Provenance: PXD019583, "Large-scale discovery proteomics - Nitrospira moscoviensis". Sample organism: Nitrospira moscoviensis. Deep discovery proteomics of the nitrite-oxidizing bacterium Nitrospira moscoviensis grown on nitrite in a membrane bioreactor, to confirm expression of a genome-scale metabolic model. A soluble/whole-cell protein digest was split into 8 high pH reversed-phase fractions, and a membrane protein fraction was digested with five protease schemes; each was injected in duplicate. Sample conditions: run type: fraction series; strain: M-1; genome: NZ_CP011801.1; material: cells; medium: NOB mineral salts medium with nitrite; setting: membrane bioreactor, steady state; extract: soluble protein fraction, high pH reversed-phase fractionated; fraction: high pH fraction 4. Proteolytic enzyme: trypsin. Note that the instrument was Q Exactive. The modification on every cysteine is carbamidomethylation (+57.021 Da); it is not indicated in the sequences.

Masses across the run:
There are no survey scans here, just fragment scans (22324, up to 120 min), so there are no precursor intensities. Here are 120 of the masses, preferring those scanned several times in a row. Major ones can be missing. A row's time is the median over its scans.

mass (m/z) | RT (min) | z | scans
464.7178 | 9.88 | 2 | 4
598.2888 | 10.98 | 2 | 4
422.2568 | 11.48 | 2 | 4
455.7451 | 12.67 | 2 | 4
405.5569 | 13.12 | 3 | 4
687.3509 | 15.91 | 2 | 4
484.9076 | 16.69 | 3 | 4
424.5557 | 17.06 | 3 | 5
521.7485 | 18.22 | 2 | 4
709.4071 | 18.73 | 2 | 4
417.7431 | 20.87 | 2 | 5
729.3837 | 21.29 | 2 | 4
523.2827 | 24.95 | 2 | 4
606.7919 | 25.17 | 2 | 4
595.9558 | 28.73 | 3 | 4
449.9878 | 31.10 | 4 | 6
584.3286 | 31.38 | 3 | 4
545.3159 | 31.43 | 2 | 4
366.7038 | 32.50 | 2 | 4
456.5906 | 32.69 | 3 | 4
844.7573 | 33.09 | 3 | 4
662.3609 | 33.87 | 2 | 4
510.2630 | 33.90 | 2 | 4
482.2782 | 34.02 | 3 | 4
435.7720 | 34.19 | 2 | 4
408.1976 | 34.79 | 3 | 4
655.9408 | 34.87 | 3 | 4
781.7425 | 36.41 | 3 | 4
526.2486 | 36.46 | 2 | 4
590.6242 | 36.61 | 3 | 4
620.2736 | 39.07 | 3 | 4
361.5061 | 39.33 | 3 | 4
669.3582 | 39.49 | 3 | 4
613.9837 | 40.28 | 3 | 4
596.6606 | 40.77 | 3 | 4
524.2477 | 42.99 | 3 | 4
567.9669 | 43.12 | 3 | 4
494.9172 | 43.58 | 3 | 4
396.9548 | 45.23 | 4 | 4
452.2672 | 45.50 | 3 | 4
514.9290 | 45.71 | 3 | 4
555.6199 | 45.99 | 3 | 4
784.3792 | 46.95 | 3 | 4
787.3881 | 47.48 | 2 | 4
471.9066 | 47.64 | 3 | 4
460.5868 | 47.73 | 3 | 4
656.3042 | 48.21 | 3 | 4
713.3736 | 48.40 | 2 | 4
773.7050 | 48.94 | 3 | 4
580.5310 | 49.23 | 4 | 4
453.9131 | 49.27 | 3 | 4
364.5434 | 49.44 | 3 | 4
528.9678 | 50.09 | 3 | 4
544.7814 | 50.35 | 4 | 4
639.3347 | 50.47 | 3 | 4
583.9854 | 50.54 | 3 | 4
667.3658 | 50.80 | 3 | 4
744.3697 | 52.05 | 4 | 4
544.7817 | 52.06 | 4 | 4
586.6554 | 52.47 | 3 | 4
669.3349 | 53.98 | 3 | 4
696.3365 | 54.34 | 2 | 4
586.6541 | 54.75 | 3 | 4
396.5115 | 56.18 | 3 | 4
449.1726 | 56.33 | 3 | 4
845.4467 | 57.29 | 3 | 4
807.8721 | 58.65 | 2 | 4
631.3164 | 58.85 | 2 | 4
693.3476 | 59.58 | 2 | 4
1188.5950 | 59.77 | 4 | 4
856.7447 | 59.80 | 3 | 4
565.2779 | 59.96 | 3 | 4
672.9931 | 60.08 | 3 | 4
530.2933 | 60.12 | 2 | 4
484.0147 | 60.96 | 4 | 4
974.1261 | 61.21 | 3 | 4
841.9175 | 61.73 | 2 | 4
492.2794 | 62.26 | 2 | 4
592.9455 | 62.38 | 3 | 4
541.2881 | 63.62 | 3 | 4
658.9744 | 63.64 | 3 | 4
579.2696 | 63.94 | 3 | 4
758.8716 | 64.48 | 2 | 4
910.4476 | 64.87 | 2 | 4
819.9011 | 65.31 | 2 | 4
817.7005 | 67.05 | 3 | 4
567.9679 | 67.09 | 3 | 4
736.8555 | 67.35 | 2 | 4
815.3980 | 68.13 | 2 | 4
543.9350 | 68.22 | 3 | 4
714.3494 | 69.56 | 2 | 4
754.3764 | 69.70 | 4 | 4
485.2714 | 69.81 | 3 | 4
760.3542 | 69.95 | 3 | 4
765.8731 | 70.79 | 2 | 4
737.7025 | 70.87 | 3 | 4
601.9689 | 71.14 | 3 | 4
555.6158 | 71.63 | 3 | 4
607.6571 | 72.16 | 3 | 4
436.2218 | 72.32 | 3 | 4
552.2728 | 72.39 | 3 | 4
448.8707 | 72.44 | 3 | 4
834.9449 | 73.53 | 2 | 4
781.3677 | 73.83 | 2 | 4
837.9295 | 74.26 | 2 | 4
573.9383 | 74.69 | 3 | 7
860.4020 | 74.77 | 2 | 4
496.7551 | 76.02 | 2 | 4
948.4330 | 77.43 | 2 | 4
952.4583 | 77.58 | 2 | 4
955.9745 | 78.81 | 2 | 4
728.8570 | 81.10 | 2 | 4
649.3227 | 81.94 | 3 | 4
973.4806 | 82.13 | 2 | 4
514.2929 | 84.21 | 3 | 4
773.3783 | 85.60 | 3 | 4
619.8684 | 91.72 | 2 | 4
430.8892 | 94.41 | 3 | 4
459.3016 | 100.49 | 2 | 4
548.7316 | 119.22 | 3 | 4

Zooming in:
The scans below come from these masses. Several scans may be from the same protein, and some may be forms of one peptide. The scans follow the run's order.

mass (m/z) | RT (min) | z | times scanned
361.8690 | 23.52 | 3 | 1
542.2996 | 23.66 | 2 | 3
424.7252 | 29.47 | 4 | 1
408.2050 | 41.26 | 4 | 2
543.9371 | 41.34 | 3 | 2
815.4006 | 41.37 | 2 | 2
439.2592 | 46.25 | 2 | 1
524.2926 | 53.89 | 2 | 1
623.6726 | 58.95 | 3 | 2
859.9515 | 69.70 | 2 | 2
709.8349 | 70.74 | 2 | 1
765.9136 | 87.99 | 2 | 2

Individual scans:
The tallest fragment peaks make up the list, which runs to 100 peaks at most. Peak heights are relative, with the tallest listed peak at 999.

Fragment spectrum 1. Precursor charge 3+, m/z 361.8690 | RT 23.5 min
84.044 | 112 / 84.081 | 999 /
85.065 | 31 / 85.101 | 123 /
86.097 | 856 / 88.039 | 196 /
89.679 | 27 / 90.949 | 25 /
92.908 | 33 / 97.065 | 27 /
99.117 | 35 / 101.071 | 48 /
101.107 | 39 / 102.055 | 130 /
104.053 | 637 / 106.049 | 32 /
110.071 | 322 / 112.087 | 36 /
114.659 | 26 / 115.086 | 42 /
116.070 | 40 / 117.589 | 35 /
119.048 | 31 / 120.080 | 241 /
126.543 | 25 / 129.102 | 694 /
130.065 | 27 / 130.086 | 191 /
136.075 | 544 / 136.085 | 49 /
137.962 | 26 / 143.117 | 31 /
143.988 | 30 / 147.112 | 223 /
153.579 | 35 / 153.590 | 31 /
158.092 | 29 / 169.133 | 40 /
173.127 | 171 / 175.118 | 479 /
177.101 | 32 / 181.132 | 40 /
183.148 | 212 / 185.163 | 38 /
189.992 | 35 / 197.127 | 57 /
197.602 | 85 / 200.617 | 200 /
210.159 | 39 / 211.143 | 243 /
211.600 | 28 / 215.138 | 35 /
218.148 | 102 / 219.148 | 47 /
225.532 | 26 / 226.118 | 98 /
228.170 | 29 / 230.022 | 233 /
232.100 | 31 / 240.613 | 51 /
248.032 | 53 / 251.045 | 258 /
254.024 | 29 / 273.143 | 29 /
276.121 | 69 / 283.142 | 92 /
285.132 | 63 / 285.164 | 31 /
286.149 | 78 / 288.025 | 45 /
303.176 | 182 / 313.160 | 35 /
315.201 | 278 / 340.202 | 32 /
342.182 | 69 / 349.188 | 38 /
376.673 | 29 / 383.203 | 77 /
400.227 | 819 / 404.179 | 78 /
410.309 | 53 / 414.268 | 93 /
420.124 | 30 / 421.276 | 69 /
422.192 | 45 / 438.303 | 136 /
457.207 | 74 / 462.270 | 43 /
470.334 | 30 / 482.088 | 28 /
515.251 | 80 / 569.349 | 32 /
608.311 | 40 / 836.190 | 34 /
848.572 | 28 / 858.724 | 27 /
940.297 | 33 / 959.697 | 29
Fragment ions: 175.118 = y1 | 303.176 = y2 | 400.227 = y3 | 200.617 = y3 2+ | 515.251 = y4 | 228.170 = b2 | 438.303 = b4 | 569.349 = b5 | 158.092 = y1-NH3 | 285.164 = y2-H2O | 286.149 = y2-NH3 | 383.203 = y3-NH3 | 210.159 = b2-H2O | 211.143 = b2-NH3 | 421.276 = b4-NH3 | 101.107 = a1 | 410.309 = a4 | 342.182 = internal-PLM | 457.207 = internal-PLMD | 84.044 = Imm-Q-NH3 | 84.081 = Imm-K-NH3 | 86.097 = Imm-L/I | 88.039 = Imm-D | 101.071 = Imm-Q | 104.053 = Imm-M | 112.087 = Imm-R-NH3
Peptide call: KVPLMDPQR (very high, 99%)

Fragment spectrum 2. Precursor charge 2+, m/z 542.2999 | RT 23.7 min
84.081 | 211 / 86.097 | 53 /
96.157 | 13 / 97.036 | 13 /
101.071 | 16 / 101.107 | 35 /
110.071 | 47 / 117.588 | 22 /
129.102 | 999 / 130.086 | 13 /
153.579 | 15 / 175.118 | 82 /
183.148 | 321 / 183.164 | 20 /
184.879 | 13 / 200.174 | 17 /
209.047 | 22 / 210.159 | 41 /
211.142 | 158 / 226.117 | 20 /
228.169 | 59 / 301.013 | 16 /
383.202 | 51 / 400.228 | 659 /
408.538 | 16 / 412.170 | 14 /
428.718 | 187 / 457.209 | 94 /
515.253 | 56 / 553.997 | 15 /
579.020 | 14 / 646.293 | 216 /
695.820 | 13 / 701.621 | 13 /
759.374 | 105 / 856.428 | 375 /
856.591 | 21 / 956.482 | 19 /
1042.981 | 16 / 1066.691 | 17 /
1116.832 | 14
Same neutral mass as scan 1, in a different charge state and at about the same time. The peaks in common include scan 1's b2, y1, y3 and y4.
Fragment ions: 175.118 = y1 | 400.228 = y3 | 515.253 = y4 | 646.293 = y5 | 759.374 = y6 | 856.428 = y7 | 428.718 = y7 2+ | 228.169 = b2 | 383.202 = y3-NH3 | 210.159 = b2-H2O | 211.142 = b2-NH3 | 101.107 = a1 | 200.174 = a2 | 226.117 = internal-PQ | 457.209 = internal-PLMD | 84.081 = Imm-K-NH3 | 86.097 = Imm-L/I | 101.071 = Imm-Q
Peptide call: KVPLMDPQR (very high, 99%)

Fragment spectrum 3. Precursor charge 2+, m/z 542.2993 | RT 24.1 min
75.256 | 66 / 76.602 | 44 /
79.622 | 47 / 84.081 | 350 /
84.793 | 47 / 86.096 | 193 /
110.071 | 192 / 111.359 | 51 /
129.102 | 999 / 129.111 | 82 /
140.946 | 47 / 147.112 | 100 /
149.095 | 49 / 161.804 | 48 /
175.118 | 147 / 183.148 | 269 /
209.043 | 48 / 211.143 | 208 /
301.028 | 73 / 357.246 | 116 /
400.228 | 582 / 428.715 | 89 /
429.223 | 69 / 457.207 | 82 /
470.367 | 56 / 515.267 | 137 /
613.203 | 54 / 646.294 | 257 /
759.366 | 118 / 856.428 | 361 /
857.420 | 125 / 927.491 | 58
Same precursor as scan 2 and at about the same time. The peaks in common include that scan's y1, y3, y5, y7 and y7 2+.
Fragment ions: 175.118 = y1 | 400.228 = y3 | 646.294 = y5 | 856.428 = y7 | 428.715 = y7 2+ | 211.143 = b2-NH3 | 457.207 = internal-PLMD | 84.081 = Imm-K-NH3 | 86.096 = Imm-L/I
Peptide call: KVPLMDPQR (very high, 99%)

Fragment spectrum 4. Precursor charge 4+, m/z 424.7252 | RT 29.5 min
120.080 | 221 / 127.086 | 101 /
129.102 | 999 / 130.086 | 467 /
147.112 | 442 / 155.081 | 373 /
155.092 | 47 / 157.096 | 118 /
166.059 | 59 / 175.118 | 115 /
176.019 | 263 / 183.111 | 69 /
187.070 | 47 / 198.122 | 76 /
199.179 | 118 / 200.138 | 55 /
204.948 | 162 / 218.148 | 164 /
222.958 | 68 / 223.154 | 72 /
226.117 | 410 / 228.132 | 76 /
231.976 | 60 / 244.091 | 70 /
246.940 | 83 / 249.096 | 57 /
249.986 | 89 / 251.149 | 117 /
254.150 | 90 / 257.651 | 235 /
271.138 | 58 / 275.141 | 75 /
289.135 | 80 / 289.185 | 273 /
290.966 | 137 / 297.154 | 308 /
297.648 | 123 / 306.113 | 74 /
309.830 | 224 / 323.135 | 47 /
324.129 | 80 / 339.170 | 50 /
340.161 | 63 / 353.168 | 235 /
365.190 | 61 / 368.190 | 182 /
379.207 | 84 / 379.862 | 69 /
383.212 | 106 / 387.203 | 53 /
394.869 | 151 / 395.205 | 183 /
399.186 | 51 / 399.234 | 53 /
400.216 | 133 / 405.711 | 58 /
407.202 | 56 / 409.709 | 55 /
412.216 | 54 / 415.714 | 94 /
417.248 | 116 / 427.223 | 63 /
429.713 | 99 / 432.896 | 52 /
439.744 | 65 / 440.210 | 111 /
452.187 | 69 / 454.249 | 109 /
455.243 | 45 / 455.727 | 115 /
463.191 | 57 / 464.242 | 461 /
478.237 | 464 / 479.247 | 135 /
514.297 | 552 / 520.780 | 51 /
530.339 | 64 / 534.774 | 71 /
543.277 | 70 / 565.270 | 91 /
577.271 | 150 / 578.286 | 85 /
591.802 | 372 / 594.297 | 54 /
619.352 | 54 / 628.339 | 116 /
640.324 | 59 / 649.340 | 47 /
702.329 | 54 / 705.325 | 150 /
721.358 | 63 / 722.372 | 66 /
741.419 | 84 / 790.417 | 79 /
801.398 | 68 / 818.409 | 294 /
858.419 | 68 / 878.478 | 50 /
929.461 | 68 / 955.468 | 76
Fragment ions: none made
Peptide call: not identified

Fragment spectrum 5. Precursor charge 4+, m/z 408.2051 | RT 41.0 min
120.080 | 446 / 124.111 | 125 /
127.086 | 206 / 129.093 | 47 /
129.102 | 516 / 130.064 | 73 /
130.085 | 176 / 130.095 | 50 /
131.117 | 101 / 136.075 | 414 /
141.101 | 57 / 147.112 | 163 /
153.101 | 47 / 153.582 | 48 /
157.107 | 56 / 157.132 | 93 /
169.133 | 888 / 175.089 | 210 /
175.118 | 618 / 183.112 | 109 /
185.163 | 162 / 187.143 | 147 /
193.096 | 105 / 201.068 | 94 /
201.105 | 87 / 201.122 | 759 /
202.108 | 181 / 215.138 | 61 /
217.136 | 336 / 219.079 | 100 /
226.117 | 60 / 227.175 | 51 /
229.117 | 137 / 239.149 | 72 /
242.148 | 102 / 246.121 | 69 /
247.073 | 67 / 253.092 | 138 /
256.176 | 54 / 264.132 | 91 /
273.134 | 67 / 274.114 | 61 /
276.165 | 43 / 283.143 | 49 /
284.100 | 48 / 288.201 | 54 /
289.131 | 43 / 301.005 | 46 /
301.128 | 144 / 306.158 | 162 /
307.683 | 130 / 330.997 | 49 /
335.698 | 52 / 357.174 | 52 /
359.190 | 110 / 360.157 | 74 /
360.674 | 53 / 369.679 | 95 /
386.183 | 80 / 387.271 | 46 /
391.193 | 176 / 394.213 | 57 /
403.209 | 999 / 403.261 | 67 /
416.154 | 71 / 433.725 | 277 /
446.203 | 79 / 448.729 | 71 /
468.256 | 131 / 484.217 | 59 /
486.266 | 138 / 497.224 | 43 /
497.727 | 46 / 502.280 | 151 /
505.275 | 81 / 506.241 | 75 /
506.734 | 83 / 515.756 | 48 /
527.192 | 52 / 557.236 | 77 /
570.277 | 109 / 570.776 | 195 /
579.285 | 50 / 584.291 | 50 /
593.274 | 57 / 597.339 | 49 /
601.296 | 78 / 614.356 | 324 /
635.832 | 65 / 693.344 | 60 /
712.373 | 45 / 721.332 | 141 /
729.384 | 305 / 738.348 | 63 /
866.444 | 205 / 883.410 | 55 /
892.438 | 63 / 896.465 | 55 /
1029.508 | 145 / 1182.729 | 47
Fragment ions: 147.112 = y1 | 359.190 = y3 | 614.356 = y5 | 307.683 = y5 2+ | 729.384 = y6 | 866.444 = y7 | 433.725 = y7 2+ | 1029.508 = y8 | 579.285 = y9 2+ | 635.832 = y10 2+ | 693.344 = y11 2+ | 506.241 = y12 3+ | 360.157 = b3 | 601.296 = b5 | 129.102 = y1-H2O | 130.085 = y1-NH3 | 597.339 = y5-NH3 | 570.277 = y9-H2O 2+ | 570.776 = y9-NH3 2+ | 883.410 = b7-H2O | 217.136 = a2 | 357.174 = internal-DLQ | 416.154 = internal-YHD | 468.256 = internal-DVRP | 136.075 = Imm-Y
Peptide call: LMDLQYHDVRPDK (very high, 99%)

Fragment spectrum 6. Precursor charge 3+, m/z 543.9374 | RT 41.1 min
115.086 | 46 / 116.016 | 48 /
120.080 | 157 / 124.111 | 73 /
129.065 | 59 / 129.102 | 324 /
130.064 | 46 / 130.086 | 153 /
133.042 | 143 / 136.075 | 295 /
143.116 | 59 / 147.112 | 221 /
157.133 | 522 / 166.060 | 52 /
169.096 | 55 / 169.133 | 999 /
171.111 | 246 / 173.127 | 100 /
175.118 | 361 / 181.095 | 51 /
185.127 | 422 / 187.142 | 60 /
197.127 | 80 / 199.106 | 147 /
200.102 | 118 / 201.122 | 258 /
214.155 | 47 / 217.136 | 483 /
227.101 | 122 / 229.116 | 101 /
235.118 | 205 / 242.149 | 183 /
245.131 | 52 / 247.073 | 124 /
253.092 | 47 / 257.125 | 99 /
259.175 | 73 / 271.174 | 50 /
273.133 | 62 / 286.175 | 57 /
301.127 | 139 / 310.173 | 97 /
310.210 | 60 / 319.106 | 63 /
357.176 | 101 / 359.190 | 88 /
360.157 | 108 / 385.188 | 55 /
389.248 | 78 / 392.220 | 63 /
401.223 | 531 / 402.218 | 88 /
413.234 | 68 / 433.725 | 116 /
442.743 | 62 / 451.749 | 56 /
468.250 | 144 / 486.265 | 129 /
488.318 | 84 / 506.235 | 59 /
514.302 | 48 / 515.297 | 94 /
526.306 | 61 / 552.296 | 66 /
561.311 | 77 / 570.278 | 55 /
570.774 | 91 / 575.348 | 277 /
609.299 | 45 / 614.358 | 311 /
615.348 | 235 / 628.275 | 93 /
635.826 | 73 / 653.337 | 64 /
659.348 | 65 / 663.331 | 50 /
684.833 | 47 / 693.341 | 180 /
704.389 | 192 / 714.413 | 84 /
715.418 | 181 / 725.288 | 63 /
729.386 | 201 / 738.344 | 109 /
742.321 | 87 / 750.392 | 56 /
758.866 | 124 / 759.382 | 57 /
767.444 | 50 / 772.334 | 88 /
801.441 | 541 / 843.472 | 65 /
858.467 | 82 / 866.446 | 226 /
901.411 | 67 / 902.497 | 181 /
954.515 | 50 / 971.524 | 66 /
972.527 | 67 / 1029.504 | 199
Same neutral mass as scan 5, at another charge and at about the same time. Recurring here: that scan's y3, y5, y6, y7, y7 2+, y8, y10 2+ and y11 2+.
Fragment ions: 147.112 = y1 | 359.190 = y3 | 515.297 = y4 | 614.358 = y5 | 729.386 = y6 | 866.446 = y7 | 433.725 = y7 2+ | 1029.504 = y8 | 635.826 = y10 2+ | 693.341 = y11 2+ | 758.866 = y12 2+ | 245.131 = b2 | 360.157 = b3 | 901.411 = b7 | 684.833 = b11 2+ | 129.102 = y1-H2O | 130.086 = y1-NH3 | 570.278 = y9-H2O 2+ | 570.774 = y9-NH3 2+ | 217.136 = a2 | 357.176 = internal-DLQ | 136.075 = Imm-Y
Peptide call: LMDLQYHDVRPDK (very high, 99%)

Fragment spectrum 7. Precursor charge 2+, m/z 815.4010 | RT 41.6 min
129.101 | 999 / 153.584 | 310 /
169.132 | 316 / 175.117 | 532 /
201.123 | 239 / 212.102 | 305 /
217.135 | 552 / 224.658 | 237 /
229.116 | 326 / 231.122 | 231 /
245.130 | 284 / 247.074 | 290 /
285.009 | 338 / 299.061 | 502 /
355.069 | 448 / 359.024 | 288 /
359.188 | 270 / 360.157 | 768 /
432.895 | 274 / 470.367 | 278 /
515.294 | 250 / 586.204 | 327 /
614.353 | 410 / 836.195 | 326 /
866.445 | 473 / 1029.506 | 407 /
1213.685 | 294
The same neutral mass as scan 6, in a different charge state and at about the same time. The peaks in common include that scan's b2, b3, y3, y4, y5, y7 and y8.
Fragment ions: 359.188 = y3 | 515.294 = y4 | 614.353 = y5 | 866.445 = y7 | 1029.506 = y8 | 245.130 = b2 | 360.157 = b3 | 129.101 = y1-H2O | 217.135 = a2
Peptide call: LMDLQYHDVRPDK (very high, 99%)

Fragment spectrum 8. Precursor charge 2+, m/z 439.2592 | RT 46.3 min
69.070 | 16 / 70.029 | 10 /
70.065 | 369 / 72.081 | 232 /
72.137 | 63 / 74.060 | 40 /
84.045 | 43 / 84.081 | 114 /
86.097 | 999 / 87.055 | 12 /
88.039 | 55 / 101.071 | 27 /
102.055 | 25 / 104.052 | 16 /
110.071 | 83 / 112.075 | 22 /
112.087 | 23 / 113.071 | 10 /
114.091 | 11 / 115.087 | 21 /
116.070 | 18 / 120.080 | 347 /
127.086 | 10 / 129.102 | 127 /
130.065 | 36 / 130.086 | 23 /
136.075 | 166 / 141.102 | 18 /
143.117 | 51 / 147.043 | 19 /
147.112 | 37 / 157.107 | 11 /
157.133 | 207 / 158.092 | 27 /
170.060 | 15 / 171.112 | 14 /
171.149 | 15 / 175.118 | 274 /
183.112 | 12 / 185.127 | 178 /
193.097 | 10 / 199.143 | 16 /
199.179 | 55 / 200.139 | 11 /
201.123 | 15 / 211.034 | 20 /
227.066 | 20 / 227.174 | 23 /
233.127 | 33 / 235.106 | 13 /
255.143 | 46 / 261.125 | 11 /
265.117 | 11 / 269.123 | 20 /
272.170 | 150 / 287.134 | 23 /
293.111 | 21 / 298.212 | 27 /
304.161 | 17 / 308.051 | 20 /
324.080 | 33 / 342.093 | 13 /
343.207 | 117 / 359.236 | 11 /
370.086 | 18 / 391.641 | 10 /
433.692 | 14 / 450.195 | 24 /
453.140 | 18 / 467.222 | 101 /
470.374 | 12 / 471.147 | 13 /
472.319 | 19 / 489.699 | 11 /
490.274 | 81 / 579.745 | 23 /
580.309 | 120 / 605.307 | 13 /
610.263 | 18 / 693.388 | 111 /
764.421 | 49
Fragment ions: 175.118 = y1 | 304.161 = y2 | 467.222 = y3 | 580.309 = y4 | 693.388 = y5 | 764.421 = y6 | 185.127 = b2 | 298.212 = b3 | 157.107 = y1-H2O | 158.092 = y1-NH3 | 287.134 = y2-NH3 | 450.195 = y3-NH3 | 157.133 = a2 | 199.179 = internal-LL-CO | 227.174 = internal-LL | 265.117 = internal-YE-CO | 293.111 = internal-YE | 84.045 = Imm-E-H2O | 86.097 = Imm-L/I | 102.055 = Imm-E | 112.087 = Imm-R-NH3 | 136.075 = Imm-Y
Peptide call: LALLYER (very high, 99%)

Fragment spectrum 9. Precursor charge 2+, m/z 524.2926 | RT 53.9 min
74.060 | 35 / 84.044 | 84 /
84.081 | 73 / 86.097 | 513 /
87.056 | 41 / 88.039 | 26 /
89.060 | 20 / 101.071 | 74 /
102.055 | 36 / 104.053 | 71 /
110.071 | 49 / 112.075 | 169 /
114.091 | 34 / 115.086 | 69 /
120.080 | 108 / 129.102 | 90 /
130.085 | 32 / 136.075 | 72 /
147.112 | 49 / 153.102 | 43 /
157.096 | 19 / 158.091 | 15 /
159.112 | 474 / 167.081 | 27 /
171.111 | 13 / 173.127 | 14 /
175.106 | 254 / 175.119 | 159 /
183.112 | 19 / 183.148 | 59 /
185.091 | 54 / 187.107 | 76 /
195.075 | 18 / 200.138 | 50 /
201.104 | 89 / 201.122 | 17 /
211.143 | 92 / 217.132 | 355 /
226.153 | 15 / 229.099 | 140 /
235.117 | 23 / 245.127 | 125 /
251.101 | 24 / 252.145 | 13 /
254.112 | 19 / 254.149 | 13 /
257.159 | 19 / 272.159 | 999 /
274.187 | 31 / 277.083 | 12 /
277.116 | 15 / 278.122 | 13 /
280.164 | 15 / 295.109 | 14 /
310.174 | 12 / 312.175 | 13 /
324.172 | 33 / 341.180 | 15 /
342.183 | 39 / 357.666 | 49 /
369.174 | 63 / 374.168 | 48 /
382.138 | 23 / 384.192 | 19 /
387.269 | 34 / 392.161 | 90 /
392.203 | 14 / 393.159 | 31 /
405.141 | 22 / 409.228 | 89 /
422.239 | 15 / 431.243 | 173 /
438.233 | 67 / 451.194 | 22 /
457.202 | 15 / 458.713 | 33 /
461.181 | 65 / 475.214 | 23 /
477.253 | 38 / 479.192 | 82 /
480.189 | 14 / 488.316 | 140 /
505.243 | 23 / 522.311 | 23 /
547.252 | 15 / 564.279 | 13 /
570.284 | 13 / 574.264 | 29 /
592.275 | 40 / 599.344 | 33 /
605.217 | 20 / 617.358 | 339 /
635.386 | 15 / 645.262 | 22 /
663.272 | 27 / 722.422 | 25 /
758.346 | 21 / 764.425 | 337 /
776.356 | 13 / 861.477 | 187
Fragment ions: 175.119 = y1 | 274.187 = y2 | 387.269 = y3 | 488.316 = y4 | 617.358 = y5 | 764.425 = y6 | 861.477 = y7 | 431.243 = y7 2+ | 187.107 = b2 | 158.091 = y1-NH3 | 257.159 = y2-NH3 | 599.344 = y5-H2O | 422.239 = y7-H2O 2+ | 159.112 = a2 | 374.168 = internal-PFE | 475.214 = internal-PFET | 74.060 = Imm-T | 84.044 = Imm-E-H2O | 86.097 = Imm-L/I | 102.055 = Imm-E | 120.080 = Imm-F
Peptide call: SVPFETIVR (very high, 99%)

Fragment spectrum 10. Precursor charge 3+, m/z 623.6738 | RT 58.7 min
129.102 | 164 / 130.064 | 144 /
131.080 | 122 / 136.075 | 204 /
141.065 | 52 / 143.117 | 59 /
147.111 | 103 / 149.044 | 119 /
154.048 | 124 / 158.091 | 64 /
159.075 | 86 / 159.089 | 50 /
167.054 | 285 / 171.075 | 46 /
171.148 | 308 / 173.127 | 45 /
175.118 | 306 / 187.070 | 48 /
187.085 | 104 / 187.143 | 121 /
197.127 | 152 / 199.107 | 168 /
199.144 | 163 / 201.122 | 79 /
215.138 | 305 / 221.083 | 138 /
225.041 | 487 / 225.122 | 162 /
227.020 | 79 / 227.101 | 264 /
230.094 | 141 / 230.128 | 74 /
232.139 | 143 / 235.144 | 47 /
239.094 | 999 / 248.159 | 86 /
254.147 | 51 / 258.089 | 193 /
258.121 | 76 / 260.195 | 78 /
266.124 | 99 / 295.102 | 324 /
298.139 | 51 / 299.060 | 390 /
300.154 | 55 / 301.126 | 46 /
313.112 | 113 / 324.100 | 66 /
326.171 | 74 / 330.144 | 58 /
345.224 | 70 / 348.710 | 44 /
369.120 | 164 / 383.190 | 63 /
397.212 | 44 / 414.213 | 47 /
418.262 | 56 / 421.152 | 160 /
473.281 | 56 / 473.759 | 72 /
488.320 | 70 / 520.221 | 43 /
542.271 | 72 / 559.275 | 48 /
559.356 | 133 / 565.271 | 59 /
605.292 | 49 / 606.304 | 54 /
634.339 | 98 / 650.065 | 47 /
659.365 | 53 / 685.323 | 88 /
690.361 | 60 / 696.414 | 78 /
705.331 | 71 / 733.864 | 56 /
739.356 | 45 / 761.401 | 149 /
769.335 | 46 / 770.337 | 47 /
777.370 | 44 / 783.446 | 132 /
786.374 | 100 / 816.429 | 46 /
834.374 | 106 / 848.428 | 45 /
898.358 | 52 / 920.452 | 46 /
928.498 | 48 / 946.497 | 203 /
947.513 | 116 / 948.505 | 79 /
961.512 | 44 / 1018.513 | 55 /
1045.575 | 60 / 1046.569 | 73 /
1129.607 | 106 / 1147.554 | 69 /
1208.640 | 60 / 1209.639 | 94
Fragment ions: 147.111 = y1 | 248.159 = y2 | 418.262 = y4 | 634.339 = y6 | 848.428 = y8 | 961.512 = y9 | 1129.607 = y11 | 199.144 = b2 | 129.102 = y1-H2O | 201.122 = y4-NH3 2+ | 171.148 = a2 | 136.075 = Imm-Y
Peptide call: VVIYHQPALDVTDAVTK (high, 90%)

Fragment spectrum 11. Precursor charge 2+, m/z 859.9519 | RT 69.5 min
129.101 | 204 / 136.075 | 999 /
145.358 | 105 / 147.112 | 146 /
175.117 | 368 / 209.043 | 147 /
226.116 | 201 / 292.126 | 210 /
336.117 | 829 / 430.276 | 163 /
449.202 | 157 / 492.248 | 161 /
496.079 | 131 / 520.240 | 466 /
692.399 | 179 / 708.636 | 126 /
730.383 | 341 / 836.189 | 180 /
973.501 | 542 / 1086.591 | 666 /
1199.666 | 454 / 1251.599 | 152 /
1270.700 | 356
Fragment ions: 175.117 = y1 | 430.276 = y4 | 730.383 = y7 | 973.501 = y9 | 1086.591 = y10 | 1199.666 = y11 | 1270.700 = y12 | 692.399 = y13 2+ | 336.117 = b3 | 449.202 = b4 | 520.240 = b5 | 136.075 = Imm-Y
Peptide call: DGYLAILDKGNEAAIR (very high, 99%)

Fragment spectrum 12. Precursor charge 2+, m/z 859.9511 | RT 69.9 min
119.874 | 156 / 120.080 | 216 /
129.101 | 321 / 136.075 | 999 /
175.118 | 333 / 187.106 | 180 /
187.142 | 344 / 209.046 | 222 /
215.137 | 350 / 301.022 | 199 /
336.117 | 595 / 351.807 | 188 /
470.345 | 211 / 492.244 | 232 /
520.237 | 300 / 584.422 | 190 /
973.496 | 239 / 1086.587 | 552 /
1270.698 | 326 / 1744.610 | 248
Same precursor as scan 11 and at about the same time. Shared peaks include scan 11's b3, b5, y1, y9, y10 and y12.
Fragment ions: 175.118 = y1 | 973.496 = y9 | 1086.587 = y10 | 1270.698 = y12 | 336.117 = b3 | 520.237 = b5 | 492.244 = a5 | 136.075 = Imm-Y
Peptide call: DGYLAILDKGNEAAIR (high, 90%)

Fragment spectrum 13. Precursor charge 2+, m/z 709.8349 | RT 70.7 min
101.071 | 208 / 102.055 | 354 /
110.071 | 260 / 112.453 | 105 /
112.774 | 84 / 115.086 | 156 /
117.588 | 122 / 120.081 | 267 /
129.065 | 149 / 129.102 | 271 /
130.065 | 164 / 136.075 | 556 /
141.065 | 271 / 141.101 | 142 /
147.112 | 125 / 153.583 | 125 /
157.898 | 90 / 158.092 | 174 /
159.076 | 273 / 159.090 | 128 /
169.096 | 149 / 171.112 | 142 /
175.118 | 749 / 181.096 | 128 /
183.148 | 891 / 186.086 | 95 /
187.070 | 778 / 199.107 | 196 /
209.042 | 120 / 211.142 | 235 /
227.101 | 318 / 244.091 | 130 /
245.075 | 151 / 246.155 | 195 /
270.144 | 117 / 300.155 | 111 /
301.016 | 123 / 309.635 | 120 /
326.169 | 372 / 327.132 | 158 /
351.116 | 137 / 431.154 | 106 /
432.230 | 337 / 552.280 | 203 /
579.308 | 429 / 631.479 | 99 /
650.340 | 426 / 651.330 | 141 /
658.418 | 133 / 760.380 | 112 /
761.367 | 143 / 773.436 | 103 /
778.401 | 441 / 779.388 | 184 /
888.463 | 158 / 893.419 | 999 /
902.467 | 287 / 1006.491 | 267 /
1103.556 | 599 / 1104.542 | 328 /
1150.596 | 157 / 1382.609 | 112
Fragment ions: 175.118 = y1 | 246.155 = y2 | 432.230 = y3 | 579.308 = y4 | 650.340 = y5 | 778.401 = y6 | 893.419 = y7 | 1006.491 = y8 | 1103.556 = y9 | 552.280 = y9 2+ | 187.070 = b2 | 158.092 = y1-NH3 | 761.367 = y6-NH3 | 159.076 = a2 | 183.148 = internal-PI-CO | 199.107 = internal-EP-CO | 211.142 = internal-PI | 227.101 = internal-EP | 244.091 = internal-DQ | 245.075 = internal-DE | 326.169 = internal-PID | 101.071 = Imm-Q | 102.055 = Imm-E | 120.081 = Imm-F | 159.090 = Imm-W
Peptide call: ADEPIDQAFWAR (very high, 99%)

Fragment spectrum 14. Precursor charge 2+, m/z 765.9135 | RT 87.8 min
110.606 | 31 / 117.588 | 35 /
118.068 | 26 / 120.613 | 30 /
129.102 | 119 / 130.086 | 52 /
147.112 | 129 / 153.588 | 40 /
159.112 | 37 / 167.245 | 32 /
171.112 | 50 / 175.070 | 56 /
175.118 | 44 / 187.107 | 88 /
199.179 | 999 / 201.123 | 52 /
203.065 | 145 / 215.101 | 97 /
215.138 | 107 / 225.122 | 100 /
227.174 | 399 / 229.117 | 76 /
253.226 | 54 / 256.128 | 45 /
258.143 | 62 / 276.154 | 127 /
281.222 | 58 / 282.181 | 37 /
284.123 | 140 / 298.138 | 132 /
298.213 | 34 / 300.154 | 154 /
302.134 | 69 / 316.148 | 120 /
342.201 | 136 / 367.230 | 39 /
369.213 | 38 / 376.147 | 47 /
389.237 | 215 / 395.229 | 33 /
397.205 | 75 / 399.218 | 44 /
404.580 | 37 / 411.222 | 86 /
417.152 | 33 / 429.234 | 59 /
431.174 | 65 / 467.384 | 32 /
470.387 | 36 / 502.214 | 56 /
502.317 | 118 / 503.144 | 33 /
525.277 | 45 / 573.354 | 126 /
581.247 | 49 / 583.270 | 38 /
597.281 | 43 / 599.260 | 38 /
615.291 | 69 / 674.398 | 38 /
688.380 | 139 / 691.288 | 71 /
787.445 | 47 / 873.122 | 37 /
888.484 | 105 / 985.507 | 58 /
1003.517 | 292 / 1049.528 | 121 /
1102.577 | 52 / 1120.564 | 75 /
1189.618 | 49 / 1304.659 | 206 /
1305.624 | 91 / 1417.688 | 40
Fragment ions: 147.112 = y1 | 276.154 = y2 | 389.237 = y3 | 502.317 = y4 | 573.354 = y5 | 688.380 = y6 | 787.445 = y7 | 888.484 = y8 | 1003.517 = y9 | 1102.577 = y10 | 1189.618 = y11 | 1304.659 = y12 | 227.174 = b2 | 342.201 = b3 | 429.234 = b4 | 129.102 = y1-H2O | 130.086 = y1-NH3 | 258.143 = y2-H2O | 985.507 = y9-H2O | 411.222 = b4-H2O | 199.179 = a2 | 159.112 = internal-SV-CO | 175.070 = internal-DS-CO | 187.107 = internal-SV | 201.123 = internal-TV | 203.065 = internal-DS | 215.101 = internal-VD | 229.117 = internal-LD | 284.123 = internal-DSV-H2O | 298.138 = internal-LDS-H2O | 298.213 = internal-ALL | 300.154 = internal-DAL | 302.134 = internal-DSV | 316.148 = internal-LDS | 399.218 = internal-VDAL | 431.174 = internal-DTVD
Peptide call: LLDSVDTVDALLEK (very high, 99%)

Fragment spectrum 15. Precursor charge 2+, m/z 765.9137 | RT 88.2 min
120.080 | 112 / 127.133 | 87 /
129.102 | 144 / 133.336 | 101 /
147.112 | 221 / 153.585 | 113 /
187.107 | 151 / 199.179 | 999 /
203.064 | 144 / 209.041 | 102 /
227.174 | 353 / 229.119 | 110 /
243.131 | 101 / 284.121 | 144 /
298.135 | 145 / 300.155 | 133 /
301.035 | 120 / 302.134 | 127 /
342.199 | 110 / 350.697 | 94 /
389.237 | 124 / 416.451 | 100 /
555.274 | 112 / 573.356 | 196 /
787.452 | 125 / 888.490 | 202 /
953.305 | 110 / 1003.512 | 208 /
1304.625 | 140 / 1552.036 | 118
The same precursor as scan 14 and at about the same time. Shared peaks include scan 14's b2, b3, y1, y3, y5, y7, y8 and y9.
Fragment ions: 147.112 = y1 | 389.237 = y3 | 573.356 = y5 | 787.452 = y7 | 888.490 = y8 | 1003.512 = y9 | 227.174 = b2 | 342.199 = b3 | 129.102 = y1-H2O | 199.179 = a2 | 187.107 = internal-SV | 203.064 = internal-DS | 229.119 = internal-LD | 243.131 = internal-LE | 284.121 = internal-DSV-H2O | 300.155 = internal-DAL | 302.134 = internal-DSV
Peptide call: LLDSVDTVDALLEK (very high, 99%)

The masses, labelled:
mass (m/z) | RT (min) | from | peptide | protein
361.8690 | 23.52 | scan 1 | KVPLMDPQR | dop
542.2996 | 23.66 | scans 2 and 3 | KVPLMDPQR | dop
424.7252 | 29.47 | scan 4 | unassigned | -
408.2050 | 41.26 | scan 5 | LMDLQYHDVRPDK | dop
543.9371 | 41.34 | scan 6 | LMDLQYHDVRPDK | dop
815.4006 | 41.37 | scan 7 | LMDLQYHDVRPDK | dop
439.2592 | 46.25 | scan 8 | LALLYER | Uncharacterized protein (A0A0K2G9B3)
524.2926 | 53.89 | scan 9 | SVPFETIVR | dop
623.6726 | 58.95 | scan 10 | VVIYHQPALDVTDAVTK | Putative Outer membrane chaperone Skp (A0A0K2GG53)
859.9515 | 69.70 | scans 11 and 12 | DGYLAILDKGNEAAIR | Putative Outer membrane chaperone Skp (A0A0K2GG53)
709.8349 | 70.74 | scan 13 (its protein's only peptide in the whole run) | ADEPIDQAFWAR | rlmI (rests on one peptide)
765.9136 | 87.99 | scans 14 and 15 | LLDSVDTVDALLEK | dop

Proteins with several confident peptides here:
- Scans 1, 2, 3, 5, 6, 7, 9, 14 and 15: 4 peptides of Pup deamidase/depupylase (dop, A0A0K2GGI6). These scans cover residues 166-174, 388-400, 467-475 and 484-497 of its 500 residues.
- Scans 10, 11 and 12: 2 peptides of Putative Outer membrane chaperone Skp (NITMOv2_3538, A0A0K2GG53). These scans cover residues 140-172 of its 179 residues.